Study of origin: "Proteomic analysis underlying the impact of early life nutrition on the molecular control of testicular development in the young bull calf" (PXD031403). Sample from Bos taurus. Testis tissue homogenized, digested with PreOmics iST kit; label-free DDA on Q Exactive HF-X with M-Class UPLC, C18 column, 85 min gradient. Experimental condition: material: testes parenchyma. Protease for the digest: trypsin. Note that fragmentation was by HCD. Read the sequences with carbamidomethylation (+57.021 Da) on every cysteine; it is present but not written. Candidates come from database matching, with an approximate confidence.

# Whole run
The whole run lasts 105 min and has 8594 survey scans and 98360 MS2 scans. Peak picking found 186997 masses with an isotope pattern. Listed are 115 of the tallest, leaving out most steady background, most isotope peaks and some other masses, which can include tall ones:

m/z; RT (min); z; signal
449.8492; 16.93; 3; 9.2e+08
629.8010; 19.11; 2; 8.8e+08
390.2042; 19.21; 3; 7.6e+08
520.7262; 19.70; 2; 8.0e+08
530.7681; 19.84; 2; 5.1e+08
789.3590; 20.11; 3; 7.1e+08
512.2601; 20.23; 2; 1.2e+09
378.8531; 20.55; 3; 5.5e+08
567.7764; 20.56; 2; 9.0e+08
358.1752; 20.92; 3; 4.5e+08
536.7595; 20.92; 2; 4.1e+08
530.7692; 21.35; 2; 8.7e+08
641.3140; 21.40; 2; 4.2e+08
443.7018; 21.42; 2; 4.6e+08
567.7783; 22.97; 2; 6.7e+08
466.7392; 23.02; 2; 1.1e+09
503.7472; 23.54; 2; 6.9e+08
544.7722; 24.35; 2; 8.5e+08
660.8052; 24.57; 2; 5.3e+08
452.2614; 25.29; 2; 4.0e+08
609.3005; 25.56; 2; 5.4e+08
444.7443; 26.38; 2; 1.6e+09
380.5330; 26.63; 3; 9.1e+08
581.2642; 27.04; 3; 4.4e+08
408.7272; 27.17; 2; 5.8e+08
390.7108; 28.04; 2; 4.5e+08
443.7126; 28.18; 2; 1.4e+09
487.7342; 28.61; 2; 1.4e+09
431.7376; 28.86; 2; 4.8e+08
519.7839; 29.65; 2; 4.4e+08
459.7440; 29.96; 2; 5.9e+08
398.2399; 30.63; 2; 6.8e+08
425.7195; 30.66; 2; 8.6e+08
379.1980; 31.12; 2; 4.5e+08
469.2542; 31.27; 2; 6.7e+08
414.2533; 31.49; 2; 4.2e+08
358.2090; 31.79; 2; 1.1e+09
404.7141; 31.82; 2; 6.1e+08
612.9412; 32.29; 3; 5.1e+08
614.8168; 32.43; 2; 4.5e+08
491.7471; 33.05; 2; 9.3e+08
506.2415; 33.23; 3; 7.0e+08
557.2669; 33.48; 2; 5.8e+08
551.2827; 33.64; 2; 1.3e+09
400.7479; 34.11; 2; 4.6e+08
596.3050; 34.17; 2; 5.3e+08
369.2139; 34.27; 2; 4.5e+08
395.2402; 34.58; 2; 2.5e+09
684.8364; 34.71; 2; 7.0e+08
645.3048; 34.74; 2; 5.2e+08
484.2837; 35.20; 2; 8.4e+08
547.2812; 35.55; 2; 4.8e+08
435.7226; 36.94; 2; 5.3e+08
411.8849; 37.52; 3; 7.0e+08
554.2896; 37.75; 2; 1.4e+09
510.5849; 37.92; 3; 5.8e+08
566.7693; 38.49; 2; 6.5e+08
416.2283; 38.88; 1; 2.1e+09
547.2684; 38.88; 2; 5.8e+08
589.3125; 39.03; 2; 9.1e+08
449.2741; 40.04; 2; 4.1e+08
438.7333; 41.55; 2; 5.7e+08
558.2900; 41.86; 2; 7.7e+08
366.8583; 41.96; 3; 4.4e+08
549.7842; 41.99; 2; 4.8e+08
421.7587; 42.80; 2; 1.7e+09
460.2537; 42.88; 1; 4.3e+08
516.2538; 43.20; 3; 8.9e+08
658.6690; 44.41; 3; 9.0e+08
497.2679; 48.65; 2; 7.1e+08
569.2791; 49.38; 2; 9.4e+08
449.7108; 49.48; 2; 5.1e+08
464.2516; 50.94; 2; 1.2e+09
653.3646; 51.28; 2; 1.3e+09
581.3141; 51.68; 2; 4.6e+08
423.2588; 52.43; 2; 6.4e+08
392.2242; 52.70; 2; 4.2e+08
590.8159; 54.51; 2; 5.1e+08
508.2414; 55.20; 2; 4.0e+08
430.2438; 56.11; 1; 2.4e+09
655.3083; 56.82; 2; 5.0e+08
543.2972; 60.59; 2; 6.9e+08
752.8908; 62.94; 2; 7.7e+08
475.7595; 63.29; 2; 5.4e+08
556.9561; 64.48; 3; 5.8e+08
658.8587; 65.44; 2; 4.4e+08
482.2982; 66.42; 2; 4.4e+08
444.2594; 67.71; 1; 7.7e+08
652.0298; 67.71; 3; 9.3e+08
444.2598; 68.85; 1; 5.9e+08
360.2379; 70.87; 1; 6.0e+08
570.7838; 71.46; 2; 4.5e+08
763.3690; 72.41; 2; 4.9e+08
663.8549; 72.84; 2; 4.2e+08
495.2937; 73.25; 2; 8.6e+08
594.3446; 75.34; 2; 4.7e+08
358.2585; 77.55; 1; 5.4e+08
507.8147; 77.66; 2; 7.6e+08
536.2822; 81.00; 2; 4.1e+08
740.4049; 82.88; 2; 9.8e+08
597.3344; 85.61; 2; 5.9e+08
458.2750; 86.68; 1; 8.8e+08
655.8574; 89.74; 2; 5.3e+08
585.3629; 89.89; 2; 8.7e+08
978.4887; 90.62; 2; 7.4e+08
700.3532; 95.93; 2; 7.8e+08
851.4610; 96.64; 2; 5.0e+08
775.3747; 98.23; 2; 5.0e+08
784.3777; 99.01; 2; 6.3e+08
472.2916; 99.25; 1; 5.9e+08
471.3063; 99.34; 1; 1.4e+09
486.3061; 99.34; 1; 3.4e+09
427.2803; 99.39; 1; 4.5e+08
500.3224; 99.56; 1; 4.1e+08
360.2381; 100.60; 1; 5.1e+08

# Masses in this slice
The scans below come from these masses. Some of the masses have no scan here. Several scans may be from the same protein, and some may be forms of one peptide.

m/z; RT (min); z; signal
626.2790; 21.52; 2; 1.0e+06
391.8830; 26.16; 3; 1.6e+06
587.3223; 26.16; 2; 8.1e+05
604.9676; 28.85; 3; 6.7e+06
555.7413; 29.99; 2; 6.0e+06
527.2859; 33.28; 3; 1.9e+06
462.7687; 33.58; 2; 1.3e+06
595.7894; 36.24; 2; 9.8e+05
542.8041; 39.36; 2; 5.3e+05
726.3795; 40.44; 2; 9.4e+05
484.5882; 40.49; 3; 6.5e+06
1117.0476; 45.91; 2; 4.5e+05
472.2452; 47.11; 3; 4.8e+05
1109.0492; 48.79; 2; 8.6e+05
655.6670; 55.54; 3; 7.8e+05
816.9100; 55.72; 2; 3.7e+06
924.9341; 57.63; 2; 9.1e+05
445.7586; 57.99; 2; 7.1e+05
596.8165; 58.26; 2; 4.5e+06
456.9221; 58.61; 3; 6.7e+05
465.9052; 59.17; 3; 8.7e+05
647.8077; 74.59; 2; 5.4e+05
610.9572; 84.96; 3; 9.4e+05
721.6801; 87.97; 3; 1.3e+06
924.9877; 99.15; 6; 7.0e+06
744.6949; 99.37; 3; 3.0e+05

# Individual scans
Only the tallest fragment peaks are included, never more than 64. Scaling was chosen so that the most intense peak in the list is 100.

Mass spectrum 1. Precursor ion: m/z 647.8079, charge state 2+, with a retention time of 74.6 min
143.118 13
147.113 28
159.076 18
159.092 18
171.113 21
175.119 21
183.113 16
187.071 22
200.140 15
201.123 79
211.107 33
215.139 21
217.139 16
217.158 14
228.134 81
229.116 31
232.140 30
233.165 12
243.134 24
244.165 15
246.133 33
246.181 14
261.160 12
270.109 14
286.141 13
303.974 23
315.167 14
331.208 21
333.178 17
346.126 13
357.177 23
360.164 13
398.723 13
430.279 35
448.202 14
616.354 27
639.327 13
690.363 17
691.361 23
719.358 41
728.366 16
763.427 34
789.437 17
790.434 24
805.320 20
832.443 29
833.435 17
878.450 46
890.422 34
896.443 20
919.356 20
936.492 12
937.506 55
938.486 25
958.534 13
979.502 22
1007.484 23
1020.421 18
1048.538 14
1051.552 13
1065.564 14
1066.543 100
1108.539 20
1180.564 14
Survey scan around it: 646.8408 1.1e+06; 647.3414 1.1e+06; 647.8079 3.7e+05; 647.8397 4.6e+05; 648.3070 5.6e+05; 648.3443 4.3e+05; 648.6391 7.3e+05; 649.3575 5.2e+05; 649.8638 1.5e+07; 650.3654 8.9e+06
Identified fragments:
175.12 → y1 +R
232.14 → y2 +G
331.21 → y3 +V
430.28 → y4 +V
616.35 → y5 +W
763.43 → y6 +F
878.45 → y7 +D
1007.48 → y8 +E
1108.54 → y9 +T
187.07 → b2 +GE
270.11 → b3-18
159.08 → a2
346.13 → int(TED)
159.09 → immonium W
Peptide call: GETEDFWVVGR
Assignment confidence: 99%
Not ruled out: nothing close

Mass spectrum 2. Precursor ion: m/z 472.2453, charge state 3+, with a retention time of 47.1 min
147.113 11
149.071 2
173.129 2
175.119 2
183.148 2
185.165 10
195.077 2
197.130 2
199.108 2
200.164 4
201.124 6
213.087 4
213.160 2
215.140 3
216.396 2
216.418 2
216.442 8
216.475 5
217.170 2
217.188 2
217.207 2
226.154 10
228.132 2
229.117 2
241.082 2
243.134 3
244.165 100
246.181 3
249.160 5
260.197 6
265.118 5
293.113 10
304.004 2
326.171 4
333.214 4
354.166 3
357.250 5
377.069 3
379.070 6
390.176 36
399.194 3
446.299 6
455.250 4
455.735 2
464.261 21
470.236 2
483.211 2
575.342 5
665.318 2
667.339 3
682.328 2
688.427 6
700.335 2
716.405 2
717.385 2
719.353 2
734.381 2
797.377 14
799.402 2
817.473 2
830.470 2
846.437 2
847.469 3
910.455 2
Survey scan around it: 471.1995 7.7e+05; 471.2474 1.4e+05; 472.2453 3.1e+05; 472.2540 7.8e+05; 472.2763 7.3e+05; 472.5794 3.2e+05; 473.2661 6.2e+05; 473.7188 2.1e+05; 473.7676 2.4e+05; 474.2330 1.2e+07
Identified fragments:
147.11 → y1 +K
470.24 → y4 +HGE
797.38 → y7 +PTE
399.19 → y7^2+
910.46 → y8 +I
455.74 → y8^2+
213.16 → b2 +VL
185.17 → a2
Peptide call: VLYEIPTEHGEK
Assignment confidence: 90%
Not ruled out: nothing close

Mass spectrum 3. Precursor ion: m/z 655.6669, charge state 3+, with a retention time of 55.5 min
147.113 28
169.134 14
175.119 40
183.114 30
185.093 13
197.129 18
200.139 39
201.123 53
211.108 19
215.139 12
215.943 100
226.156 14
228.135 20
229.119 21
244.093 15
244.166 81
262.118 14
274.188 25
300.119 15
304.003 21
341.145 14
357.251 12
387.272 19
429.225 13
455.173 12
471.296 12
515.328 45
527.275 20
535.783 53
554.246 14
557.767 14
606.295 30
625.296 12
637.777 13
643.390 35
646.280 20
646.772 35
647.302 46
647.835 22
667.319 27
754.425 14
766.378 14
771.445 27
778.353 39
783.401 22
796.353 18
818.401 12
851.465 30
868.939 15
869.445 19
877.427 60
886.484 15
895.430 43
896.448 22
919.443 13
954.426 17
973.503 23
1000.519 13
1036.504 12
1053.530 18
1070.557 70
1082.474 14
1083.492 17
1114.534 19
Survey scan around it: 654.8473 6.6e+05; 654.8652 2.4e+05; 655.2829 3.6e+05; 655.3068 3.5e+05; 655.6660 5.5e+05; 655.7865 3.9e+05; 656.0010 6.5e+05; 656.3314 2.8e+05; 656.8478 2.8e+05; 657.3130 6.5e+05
Identified fragments:
175.12 → y1 +R
274.19 → y2 +V
387.27 → y3 +I
515.33 → y4 +Q
643.39 → y5 +Q
771.45 → y6 +Q
886.48 → y7 +D
973.50 → y8 +S
1070.56 → y9 +P
535.78 → y9^2+
868.94 → y15^2+
229.12 → b2 +EV
796.35 → b7
895.43 → b8 +V
754.43 → y6-17
869.45 → y7-17
1053.53 → y9-17
527.28 → y9-17^2+
211.11 → b2-18
778.35 → b7-18
877.43 → b8-18
201.12 → a2
169.13 → int(VP-28)
185.09 → int(PS)
197.13 → int(VP)
244.09 → int(DQ)
300.12 → int(PSD)
455.17 → int(GEHM)
Peptide call: EVLGEHMVPSDQQQIVR
Assignment confidence: 99%
Not ruled out: nothing close

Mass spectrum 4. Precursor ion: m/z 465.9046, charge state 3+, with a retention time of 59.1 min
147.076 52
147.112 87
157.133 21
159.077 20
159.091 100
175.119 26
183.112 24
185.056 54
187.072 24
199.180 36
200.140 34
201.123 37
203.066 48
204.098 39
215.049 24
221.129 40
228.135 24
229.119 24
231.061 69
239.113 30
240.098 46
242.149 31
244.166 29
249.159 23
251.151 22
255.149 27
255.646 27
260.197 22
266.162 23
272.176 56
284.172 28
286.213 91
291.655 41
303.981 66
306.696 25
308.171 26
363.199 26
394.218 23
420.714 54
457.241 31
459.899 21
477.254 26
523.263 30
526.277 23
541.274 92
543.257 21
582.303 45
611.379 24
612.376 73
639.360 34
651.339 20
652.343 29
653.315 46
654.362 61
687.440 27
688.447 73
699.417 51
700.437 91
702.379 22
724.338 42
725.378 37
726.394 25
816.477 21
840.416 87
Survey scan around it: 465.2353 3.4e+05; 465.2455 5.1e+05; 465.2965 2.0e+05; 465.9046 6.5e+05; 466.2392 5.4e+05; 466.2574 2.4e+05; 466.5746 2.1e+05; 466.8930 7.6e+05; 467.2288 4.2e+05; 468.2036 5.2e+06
Identified fragments:
147.11 → y1 +K
284.17 → y2 +H
541.27 → y4 +EQ
654.36 → y5 +I
363.20 → y6^2+ +A
840.42 → y7 +D
420.71 → y7^2+
477.25 → y8^2+ +I
266.16 → y2-18
394.22 → y3-18
523.26 → y4-18
239.11 → b2-18
240.10 → b2-17
724.34 → b6-18
459.90 → prec-18^3+
543.26 → int(QWID)
159.09 → immonium W
Peptide call: QQWIDAIEQHK
Assignment confidence: 99%
Not ruled out: nothing close

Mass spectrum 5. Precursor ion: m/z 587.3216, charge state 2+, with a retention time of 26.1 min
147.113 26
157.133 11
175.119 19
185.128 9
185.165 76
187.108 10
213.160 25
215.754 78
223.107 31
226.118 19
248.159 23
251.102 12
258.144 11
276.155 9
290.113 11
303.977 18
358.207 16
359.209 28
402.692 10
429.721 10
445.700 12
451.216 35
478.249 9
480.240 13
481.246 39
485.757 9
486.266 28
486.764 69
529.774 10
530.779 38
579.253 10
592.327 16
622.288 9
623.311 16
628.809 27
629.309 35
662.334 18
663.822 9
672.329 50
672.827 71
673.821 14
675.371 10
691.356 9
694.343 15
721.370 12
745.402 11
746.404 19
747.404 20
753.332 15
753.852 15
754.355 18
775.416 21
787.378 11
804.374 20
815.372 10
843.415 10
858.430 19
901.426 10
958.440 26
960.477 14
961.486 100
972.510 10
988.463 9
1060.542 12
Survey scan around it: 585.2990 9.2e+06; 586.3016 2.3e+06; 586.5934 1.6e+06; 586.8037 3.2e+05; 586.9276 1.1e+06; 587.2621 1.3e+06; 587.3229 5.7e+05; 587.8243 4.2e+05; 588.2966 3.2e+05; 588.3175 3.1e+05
Identified fragments:
147.11 → y1 +K
276.16 → y2 +E
662.33 → y5 +KEE
775.42 → y6 +I
961.49 → y8 +GE
481.25 → y8^2+
1060.54 → y9 +V
530.78 → y9^2+
213.16 → b2 +LV
258.14 → y2-18
185.17 → a2
Peptide call: LVGEIKEEEK
Assignment confidence: 99%
Not ruled out: nothing close

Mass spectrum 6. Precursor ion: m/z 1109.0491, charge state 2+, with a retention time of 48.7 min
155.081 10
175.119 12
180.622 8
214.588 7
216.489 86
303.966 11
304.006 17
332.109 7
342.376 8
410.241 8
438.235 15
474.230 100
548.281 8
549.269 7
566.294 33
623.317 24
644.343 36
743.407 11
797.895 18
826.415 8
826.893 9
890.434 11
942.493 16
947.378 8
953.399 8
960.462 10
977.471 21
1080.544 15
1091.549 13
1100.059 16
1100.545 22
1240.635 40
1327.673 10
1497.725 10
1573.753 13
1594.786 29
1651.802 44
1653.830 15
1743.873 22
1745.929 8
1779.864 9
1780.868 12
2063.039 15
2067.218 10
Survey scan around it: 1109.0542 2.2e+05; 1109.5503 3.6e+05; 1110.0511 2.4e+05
Identified fragments:
175.12 → y1 +R
474.23 → y4 +P[Oxidation]GE
644.34 → y6 +GI
743.41 → y7 +V
942.49 → y10 +AGA
1240.64 → y13 +P[Oxidation]GQ
1327.67 → y14 +S
1497.73 → y16 +P[Oxidation]G
1594.79 → y17 +P
797.90 → y17^2+
1651.80 → y18 +G
826.42 → y18^2+
1779.86 → y19 +Q
2063.04 → y22 +P[Oxidation]GL
1080.54 → y23^2+ +P
155.08 → b2 +GP
438.24 → b5 +P[Oxidation]GL
566.29 → b6 +Q
623.32 → b7 +G
890.43 → b10 +PP[Oxidation]G
977.47 → b11 +S
1573.75 → b18
1743.87 → b20 +GI
548.28 → b6-18
549.27 → b6-17
410.24 → a5
1100.06 → prec-18^2+
1100.55 → prec-17^2+
1780.87 → y19 isotope
Peptide call: GPP[Oxidation]GLQGPP[Oxidation]GSP[Oxidation]GQAGAVGIP[Oxidation]GER
Assignment confidence: 70%
Not ruled out: nothing close

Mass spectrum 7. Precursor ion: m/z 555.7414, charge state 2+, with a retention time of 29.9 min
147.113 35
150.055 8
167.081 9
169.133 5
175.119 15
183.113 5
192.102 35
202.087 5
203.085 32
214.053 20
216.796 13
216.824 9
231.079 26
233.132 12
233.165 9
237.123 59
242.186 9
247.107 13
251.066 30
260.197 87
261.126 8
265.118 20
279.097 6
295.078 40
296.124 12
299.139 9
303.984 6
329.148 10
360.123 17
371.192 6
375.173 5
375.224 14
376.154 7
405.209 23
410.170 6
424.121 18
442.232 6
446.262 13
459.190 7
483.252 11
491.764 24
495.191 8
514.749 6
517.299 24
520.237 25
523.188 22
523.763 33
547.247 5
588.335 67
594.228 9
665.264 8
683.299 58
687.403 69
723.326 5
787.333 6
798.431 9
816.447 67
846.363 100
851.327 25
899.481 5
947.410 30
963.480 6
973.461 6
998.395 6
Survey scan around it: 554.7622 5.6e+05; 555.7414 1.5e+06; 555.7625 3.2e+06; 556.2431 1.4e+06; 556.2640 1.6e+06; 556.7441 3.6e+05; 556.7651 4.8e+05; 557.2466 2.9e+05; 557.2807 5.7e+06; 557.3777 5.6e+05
Identified fragments:
175.12 → y1 +R
405.21 → y3 +TE
520.24 → y4 +D
683.30 → y5 +Y
846.36 → y6 +Y
947.41 → y7 +T
265.12 → b2 +YT
247.11 → b2-18
410.17 → b3-18
237.12 → a2
Peptide call: YTYYDTER
Assignment confidence: 99%
Not ruled out: nothing close
Probably co-isolated: M[Oxidation]M[Oxidation]EVAAADIK (2+, m/z 555.76): y1 147.11, y2 260.20, b2 295.08, y3 375.22, b3 424.12, y4 446.26, y5 517.30, b4 523.19, y6 588.34, b5 594.23, b6 665.26, y7 687.40, y8 816.45, b8 851.33, y9 963.48

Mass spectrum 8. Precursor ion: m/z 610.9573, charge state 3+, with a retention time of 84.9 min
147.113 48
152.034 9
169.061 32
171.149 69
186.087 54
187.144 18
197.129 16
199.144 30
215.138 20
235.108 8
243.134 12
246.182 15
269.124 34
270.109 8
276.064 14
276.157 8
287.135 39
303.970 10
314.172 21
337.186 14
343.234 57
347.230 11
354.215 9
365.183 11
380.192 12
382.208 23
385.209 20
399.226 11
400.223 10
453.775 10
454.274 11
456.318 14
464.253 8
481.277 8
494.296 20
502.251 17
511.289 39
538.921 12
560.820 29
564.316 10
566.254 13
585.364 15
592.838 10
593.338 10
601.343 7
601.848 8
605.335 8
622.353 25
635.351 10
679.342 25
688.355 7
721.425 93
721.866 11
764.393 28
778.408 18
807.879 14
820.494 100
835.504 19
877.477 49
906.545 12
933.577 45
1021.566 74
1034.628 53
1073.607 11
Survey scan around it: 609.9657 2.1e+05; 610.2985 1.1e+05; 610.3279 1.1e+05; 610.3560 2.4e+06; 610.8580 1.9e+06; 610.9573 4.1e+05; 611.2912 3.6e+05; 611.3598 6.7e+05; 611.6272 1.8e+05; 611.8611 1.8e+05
Identified fragments:
147.11 → y1 +K
276.16 → y2 +E
502.25 → y4 +PE
688.36 → y6 +SV
721.87 → y12^2+
778.41 → y13^2+ +L
276.06 → b2 +DC
Peptide call: DCLEFIDHLSVPEEK
Assignment confidence: 90%
Not ruled out: nothing close
Probably co-isolated: GQTLVVQFTVK (2+, m/z 610.36): b2 186.09, y2 246.18, b3 287.14, y3 347.23, b4 400.22, y6 721.43, y7 820.49, y8 933.58, y9 1034.63, b10 1073.61

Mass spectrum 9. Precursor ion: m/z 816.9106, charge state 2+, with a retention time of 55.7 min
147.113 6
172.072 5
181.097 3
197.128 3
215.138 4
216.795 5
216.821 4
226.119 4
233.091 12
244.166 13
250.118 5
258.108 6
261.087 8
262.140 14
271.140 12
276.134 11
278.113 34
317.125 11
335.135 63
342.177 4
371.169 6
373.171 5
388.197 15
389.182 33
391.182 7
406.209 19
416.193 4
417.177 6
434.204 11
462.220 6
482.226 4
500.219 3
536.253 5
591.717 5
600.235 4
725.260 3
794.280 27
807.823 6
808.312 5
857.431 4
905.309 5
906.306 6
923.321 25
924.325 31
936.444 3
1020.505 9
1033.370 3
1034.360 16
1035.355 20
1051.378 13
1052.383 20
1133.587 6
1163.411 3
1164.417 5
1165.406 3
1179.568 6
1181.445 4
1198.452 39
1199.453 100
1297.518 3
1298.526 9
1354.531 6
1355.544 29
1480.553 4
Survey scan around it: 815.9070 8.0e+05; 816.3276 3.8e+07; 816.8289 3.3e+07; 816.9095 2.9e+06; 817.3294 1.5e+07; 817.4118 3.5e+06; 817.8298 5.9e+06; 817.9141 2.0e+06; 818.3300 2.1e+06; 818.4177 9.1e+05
Identified fragments:
147.11 → y1 +K
244.17 → y2 +P
857.43 → y7
1020.51 → y8 +Y
1133.59 → y9 +L
482.23 → b4-18
215.14 → a2
Peptide call: ELEQLYQEQEVPK
Assignment confidence: 60%
Not ruled out: nothing close

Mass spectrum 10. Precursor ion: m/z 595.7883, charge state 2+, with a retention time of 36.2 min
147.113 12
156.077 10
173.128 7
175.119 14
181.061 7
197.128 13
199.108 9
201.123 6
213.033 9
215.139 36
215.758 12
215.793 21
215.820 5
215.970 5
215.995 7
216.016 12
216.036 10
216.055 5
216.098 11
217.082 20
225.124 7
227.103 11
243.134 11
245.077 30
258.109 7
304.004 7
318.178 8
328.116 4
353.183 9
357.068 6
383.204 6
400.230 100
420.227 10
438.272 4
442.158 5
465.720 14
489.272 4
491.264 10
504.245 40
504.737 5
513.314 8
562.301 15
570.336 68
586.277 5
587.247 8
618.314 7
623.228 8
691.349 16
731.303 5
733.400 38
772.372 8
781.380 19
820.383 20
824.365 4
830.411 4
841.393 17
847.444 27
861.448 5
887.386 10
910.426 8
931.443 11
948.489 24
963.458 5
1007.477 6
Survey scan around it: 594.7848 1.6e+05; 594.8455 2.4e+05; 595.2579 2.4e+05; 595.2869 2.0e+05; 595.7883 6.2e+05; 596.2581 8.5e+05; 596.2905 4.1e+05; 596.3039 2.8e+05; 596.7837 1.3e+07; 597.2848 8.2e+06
Identified fragments:
147.11 → y1 +K
420.23 → y3 +CL
491.26 → y4 +A
562.30 → y5 +A
691.35 → y6 +E
820.38 → y7 +E
243.13 → b2 +EL
465.72 → y8-18^2+
225.12 → b2-18
353.18 → b3-18
215.14 → a2
Peptide call: ELQEEAACLK
Assignment confidence: 99%
Not ruled out: nothing close
Probably co-isolated: DETNYGIPQR (2+, m/z 596.78): y1 175.12, b2 245.08, y3 400.23, y4 513.31, y5 570.34, b5 623.23, y6 733.40, y7 847.44, y8 948.49

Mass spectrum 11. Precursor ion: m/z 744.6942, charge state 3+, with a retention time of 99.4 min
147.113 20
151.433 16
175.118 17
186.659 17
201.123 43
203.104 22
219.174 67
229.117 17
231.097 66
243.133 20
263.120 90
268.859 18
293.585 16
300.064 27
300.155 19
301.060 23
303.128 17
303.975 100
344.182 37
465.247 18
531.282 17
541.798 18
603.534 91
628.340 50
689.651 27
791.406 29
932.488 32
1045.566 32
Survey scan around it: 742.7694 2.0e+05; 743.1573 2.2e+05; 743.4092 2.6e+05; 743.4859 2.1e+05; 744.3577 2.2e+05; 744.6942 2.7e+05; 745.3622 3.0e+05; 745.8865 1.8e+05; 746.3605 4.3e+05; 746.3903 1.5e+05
Identified fragments: nothing assigned
Peptide call: no peptide assigned

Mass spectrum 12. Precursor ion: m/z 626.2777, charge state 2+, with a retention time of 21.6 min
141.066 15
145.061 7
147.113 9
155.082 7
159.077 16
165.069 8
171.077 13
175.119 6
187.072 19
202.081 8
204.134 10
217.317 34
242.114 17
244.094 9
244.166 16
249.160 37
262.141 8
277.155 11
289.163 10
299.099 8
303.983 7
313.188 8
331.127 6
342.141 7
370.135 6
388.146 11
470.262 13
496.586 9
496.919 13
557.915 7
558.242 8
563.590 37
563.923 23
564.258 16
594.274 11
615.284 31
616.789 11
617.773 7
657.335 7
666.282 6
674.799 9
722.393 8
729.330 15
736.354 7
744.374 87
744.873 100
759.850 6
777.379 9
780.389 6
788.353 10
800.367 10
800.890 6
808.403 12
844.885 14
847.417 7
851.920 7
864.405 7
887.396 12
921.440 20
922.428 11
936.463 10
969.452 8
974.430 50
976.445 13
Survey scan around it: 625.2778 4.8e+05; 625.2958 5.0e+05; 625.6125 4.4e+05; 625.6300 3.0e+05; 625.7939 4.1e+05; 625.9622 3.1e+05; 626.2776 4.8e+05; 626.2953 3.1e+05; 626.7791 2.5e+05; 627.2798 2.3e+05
Identified fragments:
147.11 → y1 +K
244.17 → y2 +P
470.26 → y4 +PE
777.38 → y7 +SGY
864.41 → y8 +S
921.44 → y9 +G
145.06 → b2 +SG
202.08 → b3 +G
331.13 → b4 +E
388.15 → b5 +G
370.14 → b5-18
Peptide call: SGGEGSSGYPEPK
Assignment confidence: 90%
Not ruled out: nothing close

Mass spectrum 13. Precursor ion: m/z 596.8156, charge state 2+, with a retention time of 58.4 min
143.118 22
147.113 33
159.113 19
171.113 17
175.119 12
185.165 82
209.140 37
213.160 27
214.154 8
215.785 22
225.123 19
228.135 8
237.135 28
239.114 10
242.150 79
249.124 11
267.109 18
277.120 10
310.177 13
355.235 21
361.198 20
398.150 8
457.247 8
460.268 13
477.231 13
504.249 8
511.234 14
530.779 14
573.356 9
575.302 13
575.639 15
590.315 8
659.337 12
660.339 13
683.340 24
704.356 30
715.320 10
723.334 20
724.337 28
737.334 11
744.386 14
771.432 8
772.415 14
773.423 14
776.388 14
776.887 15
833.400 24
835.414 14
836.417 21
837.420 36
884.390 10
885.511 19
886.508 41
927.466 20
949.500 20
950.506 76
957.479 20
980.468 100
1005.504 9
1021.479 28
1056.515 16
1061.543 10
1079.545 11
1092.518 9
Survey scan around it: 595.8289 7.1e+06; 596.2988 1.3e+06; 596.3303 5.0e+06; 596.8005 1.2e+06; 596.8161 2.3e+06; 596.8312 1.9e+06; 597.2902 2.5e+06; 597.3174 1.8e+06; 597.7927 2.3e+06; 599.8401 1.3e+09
Identified fragments:
147.11 → y1 +K
477.23 → y4 +NTD
590.32 → y5 +L
704.36 → y6 +N
833.40 → y7 +E
980.47 → y8 +F
1079.55 → y9 +V
213.16 → b2 +LV
185.17 → a2
504.25 → int(FENL)
Peptide call: LVFENLNTDK
Assignment confidence: 99%
Not ruled out: nothing close
Probably co-isolated: IQLISNM[Oxidation]LDK (2+, m/z 595.83): b2 242.15, b3 355.24, y6 723.33, y7 836.42, y8 949.50

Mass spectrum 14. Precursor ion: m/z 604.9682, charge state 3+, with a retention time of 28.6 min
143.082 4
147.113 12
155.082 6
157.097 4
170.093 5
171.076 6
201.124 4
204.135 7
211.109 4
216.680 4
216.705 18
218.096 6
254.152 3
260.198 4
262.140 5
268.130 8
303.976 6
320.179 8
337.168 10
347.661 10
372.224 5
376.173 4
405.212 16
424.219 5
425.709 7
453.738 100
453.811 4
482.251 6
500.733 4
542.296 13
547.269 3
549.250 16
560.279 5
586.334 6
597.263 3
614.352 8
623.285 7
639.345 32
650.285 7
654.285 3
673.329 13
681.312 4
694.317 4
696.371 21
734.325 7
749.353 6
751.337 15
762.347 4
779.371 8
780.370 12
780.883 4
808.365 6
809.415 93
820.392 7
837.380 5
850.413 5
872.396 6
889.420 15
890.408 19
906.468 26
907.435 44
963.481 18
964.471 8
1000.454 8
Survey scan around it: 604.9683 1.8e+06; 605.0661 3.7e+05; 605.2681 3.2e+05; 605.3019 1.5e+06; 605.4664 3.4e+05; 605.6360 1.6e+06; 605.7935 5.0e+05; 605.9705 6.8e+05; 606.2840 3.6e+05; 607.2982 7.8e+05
Identified fragments:
749.35 → b6
850.41 → b7 +T
425.71 → b7^2+
963.48 → b8 +I
482.25 → b8^2+
Peptide call: YDNLSRTIM[Oxidation]ASIQER
Assignment confidence: 60%
Not ruled out: nothing close

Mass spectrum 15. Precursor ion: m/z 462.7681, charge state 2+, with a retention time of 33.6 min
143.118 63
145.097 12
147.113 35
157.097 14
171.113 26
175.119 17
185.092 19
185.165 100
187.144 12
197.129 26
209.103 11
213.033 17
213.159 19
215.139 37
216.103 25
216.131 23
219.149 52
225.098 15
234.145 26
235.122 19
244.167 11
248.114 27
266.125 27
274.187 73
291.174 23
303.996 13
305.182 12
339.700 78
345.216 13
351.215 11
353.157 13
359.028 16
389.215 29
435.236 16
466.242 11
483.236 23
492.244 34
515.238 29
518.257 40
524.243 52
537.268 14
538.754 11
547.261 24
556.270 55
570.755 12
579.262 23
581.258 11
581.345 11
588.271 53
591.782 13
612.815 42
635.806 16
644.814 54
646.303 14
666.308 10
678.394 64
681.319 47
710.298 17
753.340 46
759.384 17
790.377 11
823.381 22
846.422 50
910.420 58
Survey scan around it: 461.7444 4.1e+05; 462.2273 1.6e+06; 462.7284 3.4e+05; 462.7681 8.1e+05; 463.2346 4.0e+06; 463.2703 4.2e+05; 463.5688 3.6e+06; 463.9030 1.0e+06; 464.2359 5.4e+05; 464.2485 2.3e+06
Identified fragments:
147.11 → y1 +K
244.17 → y2 +P
345.22 → y3 +T
581.35 → y5 +HV
291.17 → y5^2+
678.39 → y6 +P
339.70 → y6^2+
219.15 → a2
Peptide call: VFPHVTPK
Assignment confidence: 95%
Not ruled out: nothing close

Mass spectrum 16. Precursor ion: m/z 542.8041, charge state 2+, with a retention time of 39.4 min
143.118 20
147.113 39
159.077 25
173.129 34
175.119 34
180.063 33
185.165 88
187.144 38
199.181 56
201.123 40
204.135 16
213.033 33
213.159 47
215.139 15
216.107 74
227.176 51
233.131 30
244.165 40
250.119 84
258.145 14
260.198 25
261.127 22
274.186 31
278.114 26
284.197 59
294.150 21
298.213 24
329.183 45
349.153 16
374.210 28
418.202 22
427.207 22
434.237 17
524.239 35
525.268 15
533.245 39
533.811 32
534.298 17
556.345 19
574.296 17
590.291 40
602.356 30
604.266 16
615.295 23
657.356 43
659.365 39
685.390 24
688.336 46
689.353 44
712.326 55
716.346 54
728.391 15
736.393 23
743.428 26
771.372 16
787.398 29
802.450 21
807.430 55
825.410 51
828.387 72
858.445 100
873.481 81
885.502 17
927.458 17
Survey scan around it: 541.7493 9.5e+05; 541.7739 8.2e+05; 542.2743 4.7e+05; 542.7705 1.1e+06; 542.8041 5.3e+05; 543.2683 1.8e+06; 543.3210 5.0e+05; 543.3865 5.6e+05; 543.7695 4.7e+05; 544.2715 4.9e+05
Identified fragments:
147.11 → y1 +K
244.17 → y2 +P
556.35 → y6
685.39 → y7 +E
885.50 → y9 +SL
Peptide call: QASLEAGIAPK
Assignment confidence: 80%
Not ruled out: ILAVNGQDVR, probability 10%
Probably co-isolated: IVALVGQSGGGK (2+, m/z 543.32): y2 204.14, b2 213.16, b3 284.20, y7 590.29, y8 689.35, y10 873.48

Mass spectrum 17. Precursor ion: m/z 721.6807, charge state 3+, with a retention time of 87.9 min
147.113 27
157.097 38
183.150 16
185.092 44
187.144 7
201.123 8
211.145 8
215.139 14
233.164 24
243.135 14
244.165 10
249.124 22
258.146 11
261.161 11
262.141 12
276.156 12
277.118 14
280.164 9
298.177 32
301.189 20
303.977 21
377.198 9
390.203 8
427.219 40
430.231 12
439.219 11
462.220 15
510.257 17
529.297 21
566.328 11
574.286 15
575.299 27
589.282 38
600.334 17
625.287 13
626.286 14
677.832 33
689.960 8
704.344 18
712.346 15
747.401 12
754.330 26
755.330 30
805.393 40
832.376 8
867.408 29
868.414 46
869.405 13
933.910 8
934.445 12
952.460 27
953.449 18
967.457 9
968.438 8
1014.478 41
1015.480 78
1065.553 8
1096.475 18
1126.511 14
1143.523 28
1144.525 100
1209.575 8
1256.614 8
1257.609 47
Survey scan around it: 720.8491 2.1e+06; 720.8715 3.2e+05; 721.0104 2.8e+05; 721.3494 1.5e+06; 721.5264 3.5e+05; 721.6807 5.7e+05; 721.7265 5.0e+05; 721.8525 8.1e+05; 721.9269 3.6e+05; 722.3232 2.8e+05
Identified fragments:
276.16 → y3 +SAV
390.20 → y5 +GG
1014.48 → y11
201.12 → b2 +LS
298.18 → b3 +P
427.22 → b4 +E
258.15 → y3-18
280.16 → b3-18
1015.48 → y11 isotope
Peptide call: LSPEEPAPETPETPEAPGGSAV via the M+1 peak
Assignment confidence: 40%
Not ruled out: nothing close

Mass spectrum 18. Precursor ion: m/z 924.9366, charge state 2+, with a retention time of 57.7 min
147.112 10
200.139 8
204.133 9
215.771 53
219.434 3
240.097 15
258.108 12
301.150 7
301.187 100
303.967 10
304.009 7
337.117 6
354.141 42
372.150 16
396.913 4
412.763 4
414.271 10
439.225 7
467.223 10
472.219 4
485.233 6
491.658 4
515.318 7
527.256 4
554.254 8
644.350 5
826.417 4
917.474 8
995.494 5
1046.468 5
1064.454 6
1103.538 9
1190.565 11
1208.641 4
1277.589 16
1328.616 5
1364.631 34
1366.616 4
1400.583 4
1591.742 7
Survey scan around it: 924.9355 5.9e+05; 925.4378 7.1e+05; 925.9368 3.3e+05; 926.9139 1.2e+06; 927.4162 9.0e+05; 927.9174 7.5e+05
Identified fragments:
147.11 → y1 +K
204.13 → y2 +G
301.19 → y3 +P
414.27 → y4 +L
515.32 → y5 +T
917.47 → y8 +SWE
1103.54 → y10 +GE
1190.57 → y11 +S
1277.59 → y12 +S
1364.63 → y13 +S
1591.74 → y15 +NL
258.11 → b2 +EQ
372.15 → b3 +N
485.23 → b4 +L
240.10 → b2-18
354.14 → b3-18
467.22 → b4-18
554.25 → b5-18
Peptide call: EQNLSSSGESWETLPGK
Assignment confidence: 99%
Not ruled out: nothing close

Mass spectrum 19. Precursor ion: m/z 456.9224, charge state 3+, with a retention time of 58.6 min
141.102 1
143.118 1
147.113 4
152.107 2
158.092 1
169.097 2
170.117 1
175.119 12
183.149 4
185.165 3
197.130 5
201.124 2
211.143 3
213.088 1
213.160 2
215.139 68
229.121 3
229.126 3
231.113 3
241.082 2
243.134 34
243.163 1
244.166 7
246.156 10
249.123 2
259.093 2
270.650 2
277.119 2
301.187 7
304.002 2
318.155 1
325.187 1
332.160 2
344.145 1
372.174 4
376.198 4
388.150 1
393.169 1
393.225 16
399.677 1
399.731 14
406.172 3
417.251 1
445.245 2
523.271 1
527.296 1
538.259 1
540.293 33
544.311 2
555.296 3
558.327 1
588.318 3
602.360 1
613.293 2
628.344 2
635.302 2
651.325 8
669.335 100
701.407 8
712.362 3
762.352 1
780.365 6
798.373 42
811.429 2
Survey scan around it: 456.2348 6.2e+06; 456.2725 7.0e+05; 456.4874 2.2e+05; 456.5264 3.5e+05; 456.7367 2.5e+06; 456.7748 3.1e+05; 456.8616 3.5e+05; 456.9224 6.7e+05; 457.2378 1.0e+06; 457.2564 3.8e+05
Identified fragments:
147.11 → y1 +K
613.29 → y5
712.36 → y6 +V
811.43 → y7 +V
211.14 → b2 +IP
445.25 → b4 +AY
558.33 → b5 +L
201.12 → y2-17
183.15 → a2
417.25 → a4
Peptide call: IPAYLVVEEHAK
Assignment confidence: 90%
Not ruled out: nothing close
Probably co-isolated: LEEFFAR (2+, m/z 456.23): y1 175.12, b2 243.13, y2 246.16, b3 372.17, y3 393.23, y4 540.29, y5 669.34, y6 798.37

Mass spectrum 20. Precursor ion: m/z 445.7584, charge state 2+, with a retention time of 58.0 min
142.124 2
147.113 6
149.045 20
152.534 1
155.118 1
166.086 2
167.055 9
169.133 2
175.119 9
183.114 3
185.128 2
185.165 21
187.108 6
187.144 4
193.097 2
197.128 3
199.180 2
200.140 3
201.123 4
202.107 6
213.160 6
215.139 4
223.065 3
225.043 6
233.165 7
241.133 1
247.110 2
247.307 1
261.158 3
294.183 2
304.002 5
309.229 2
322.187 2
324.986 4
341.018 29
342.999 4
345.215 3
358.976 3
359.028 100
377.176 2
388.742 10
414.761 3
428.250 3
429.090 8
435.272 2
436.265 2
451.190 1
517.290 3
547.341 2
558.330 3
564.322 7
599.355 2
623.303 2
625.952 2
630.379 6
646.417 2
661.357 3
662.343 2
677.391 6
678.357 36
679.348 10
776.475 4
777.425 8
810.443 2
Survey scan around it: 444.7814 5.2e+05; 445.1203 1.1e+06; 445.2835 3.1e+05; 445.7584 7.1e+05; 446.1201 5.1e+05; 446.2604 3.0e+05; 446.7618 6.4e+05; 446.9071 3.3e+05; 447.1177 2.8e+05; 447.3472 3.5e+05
Identified fragments:
175.12 → y1 +R
322.19 → y2 +F
435.27 → y3 +L
678.36 → y5 +NE
777.43 → y6 +V
213.16 → b2 +IV
185.17 → a2
Peptide call: IVNELFR
Assignment confidence: 99%
Not ruled out: nothing close

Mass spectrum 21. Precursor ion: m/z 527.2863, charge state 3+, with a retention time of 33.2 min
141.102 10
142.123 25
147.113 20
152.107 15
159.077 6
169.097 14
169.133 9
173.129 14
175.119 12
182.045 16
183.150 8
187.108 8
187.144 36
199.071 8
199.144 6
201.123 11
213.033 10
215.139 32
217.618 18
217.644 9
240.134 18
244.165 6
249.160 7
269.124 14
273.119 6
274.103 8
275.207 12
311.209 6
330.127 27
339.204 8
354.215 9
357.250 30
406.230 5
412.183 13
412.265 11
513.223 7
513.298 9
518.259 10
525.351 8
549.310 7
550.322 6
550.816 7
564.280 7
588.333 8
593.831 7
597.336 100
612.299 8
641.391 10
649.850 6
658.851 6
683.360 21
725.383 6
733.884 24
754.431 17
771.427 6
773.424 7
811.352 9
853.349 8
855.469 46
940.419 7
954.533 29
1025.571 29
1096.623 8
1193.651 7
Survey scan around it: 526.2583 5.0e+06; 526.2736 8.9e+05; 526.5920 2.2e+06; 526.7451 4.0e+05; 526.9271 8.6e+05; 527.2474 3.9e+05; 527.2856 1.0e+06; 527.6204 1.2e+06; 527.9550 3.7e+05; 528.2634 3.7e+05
Identified fragments:
147.11 → y1 +K
275.21 → y2 +K
412.27 → y3 +H
525.35 → y4 +I
855.47 → y7 +TND
954.53 → y8 +V
1025.57 → y9 +A
513.30 → y9^2+
1096.62 → y10 +A
1193.65 → y11 +P
597.34 → y11^2+
683.36 → y13^2+ +GD
733.88 → y14^2+ +T
215.14 → b2 +LT
725.38 → b8
588.33 → y11-18^2+
187.14 → a2
244.17 → a3
141.10 → int(PA-28)
159.08 → int(TG)
169.10 → int(PA)
173.13 → int(VT-28)
201.12 → int(VT)
240.13 → int(PAA)
274.10 → int(TGD)
339.20 → int(PAAV)
Peptide call: LTGDPAAVTNDIHKK
Assignment confidence: 99%
Not ruled out: nothing close

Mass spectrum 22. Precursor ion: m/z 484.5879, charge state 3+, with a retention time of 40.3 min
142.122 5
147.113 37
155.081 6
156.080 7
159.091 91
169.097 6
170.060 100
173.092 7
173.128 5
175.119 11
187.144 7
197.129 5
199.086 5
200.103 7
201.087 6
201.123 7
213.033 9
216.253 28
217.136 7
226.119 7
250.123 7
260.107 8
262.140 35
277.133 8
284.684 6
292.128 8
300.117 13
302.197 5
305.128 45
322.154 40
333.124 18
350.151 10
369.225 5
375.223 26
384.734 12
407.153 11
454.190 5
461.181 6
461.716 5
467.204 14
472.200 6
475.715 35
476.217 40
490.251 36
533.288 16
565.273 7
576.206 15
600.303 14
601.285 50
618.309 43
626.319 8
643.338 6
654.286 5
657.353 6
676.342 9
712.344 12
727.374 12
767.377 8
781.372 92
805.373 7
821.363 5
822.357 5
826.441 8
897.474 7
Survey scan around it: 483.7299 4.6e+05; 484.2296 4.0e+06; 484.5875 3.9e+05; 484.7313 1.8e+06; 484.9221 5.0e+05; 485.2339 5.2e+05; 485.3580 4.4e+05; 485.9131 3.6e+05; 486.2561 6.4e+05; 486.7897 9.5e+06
Relative to scan 21, this peptide measures about 128.10 Da lighter. Shared peaks include scan 21's y1. Shifted by that mass, divided by the ion's charge: that scan's y7 to 727.37 (y6 here), y9 to 897.47 (y8 here), y11^2+ to 533.29 (y10^2+ here).
Identified fragments:
147.11 → y1 +K
727.37 → y6
897.47 → y8 +AV
533.29 → y10^2+ +PA
626.32 → b7
826.44 → b9 +VT
197.13 → b2-18
187.14 → a2
Peptide call: LTGDPAAVTNDIHK
Assignment confidence: 90%
Not ruled out: nothing close

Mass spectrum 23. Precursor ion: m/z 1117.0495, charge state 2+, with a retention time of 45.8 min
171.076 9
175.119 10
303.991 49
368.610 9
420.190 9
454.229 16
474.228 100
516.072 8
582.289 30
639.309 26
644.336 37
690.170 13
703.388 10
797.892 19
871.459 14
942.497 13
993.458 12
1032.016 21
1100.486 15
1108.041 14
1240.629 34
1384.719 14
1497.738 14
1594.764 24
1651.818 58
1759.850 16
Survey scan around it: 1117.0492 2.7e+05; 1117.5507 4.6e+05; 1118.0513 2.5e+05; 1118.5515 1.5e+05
Identified fragments:
175.12 → y1 +R
474.23 → y4 +P[Oxidation]GE
644.34 → y6 +GI
871.46 → y9 +GAV
942.50 → y10 +A
1240.63 → y13 +P[Oxidation]GQ
1497.74 → y16 +P[Oxidation]GS
1594.76 → y17 +P
797.89 → y17^2+
1651.82 → y18 +G
1032.02 → y22^2+
171.08 → b2 +GP[Oxidation]
454.23 → b5 +P[Oxidation]GL
582.29 → b6 +Q
639.31 → b7 +G
993.46 → b11
1759.85 → b20
1108.04 → prec-18^2+
Peptide call: GP[Oxidation]P[Oxidation]GLQGPP[Oxidation]GSP[Oxidation]GQAGAVGIP[Oxidation]GER
Assignment confidence: 40%
Not ruled out: nothing close

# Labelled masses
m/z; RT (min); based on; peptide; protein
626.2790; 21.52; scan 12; SGGEGSSGYPEPK; PJA1
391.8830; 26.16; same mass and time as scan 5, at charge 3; LVGEIKEEEK; SUGT1
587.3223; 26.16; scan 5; LVGEIKEEEK; SUGT1
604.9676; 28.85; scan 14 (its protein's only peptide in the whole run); YDNLSRTIM[Oxidation]ASIQER (uncertain); ZDHHC8, if the peptide is right (rests on one peptide)
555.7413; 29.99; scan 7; YTYYDTER; EIF3F
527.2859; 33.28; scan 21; LTGDPAAVTNDIHKK; DAG1
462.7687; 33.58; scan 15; VFPHVTPK; CERT1
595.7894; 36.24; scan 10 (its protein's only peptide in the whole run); ELQEEAACLK; GCC1 (rests on one peptide)
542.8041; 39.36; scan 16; QASLEAGIAPK (uncertain); VARS2, if the peptide is right
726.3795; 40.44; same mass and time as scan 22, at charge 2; LTGDPAAVTNDIHK; DAG1
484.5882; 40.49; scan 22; LTGDPAAVTNDIHK; DAG1
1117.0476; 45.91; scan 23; GP[Oxidation]P[Oxidation]GLQGPP[Oxidation]GSP[Oxidation]GQAGAVGIP[Oxidation]GER (only a guess); EMID1, if the peptide is right
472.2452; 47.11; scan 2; VLYEIPTEHGEK; VARS2
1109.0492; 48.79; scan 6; GPP[Oxidation]GLQGPP[Oxidation]GSP[Oxidation]GQAGAVGIP[Oxidation]GER (uncertain); EMID1, if the peptide is right
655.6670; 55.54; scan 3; EVLGEHMVPSDQQQIVR; EIF1AD
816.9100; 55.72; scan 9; ELEQLYQEQEVPK (uncertain); PNPO, if the peptide is right
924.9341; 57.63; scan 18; EQNLSSSGESWETLPGK; PJA1
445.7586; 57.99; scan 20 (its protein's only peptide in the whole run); IVNELFR; UBXN2B (rests on one peptide)
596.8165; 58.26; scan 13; LVFENLNTDK; TSC22D3
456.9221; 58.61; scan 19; IPAYLVVEEHAK; VARS2
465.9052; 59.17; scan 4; QQWIDAIEQHK; CERT1
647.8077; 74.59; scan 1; GETEDFWVVGR; VARS2
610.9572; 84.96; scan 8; DCLEFIDHLSVPEEK; TBC1D23
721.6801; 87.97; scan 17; LSPEEPAPETPETPEAPGGSAV via the M+1 peak (only a guess); TSC22D3, if the peptide is right
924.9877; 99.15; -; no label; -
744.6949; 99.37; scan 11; no label; -

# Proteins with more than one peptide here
- Scans 1, 2 and 19: 3 peptides of Valine--tRNA ligase, mitochondrial (VARS2, F1N6L1). These scans cover residues 162-173 and 613-635 of its 1145 residues. Scan 16 may belong here too.
- Scans 4 and 15: 2 peptides of Ceramide transfer protein (CERT1, Q9GKI7). These scans cover residues 106-116 and 227-234 of its 624 residues.
- Scans 12 and 18: 2 peptides of RING-type E3 ubiquitin transferase (PJA1, Q0V7P2). These scans cover residues 253-265 and 328-344 of its 573 residues.
- Scans 21 and 22: 2 peptides of Dystroglycan 1 (DAG1, O18738). These scans cover residues 612-626 of its 895 residues.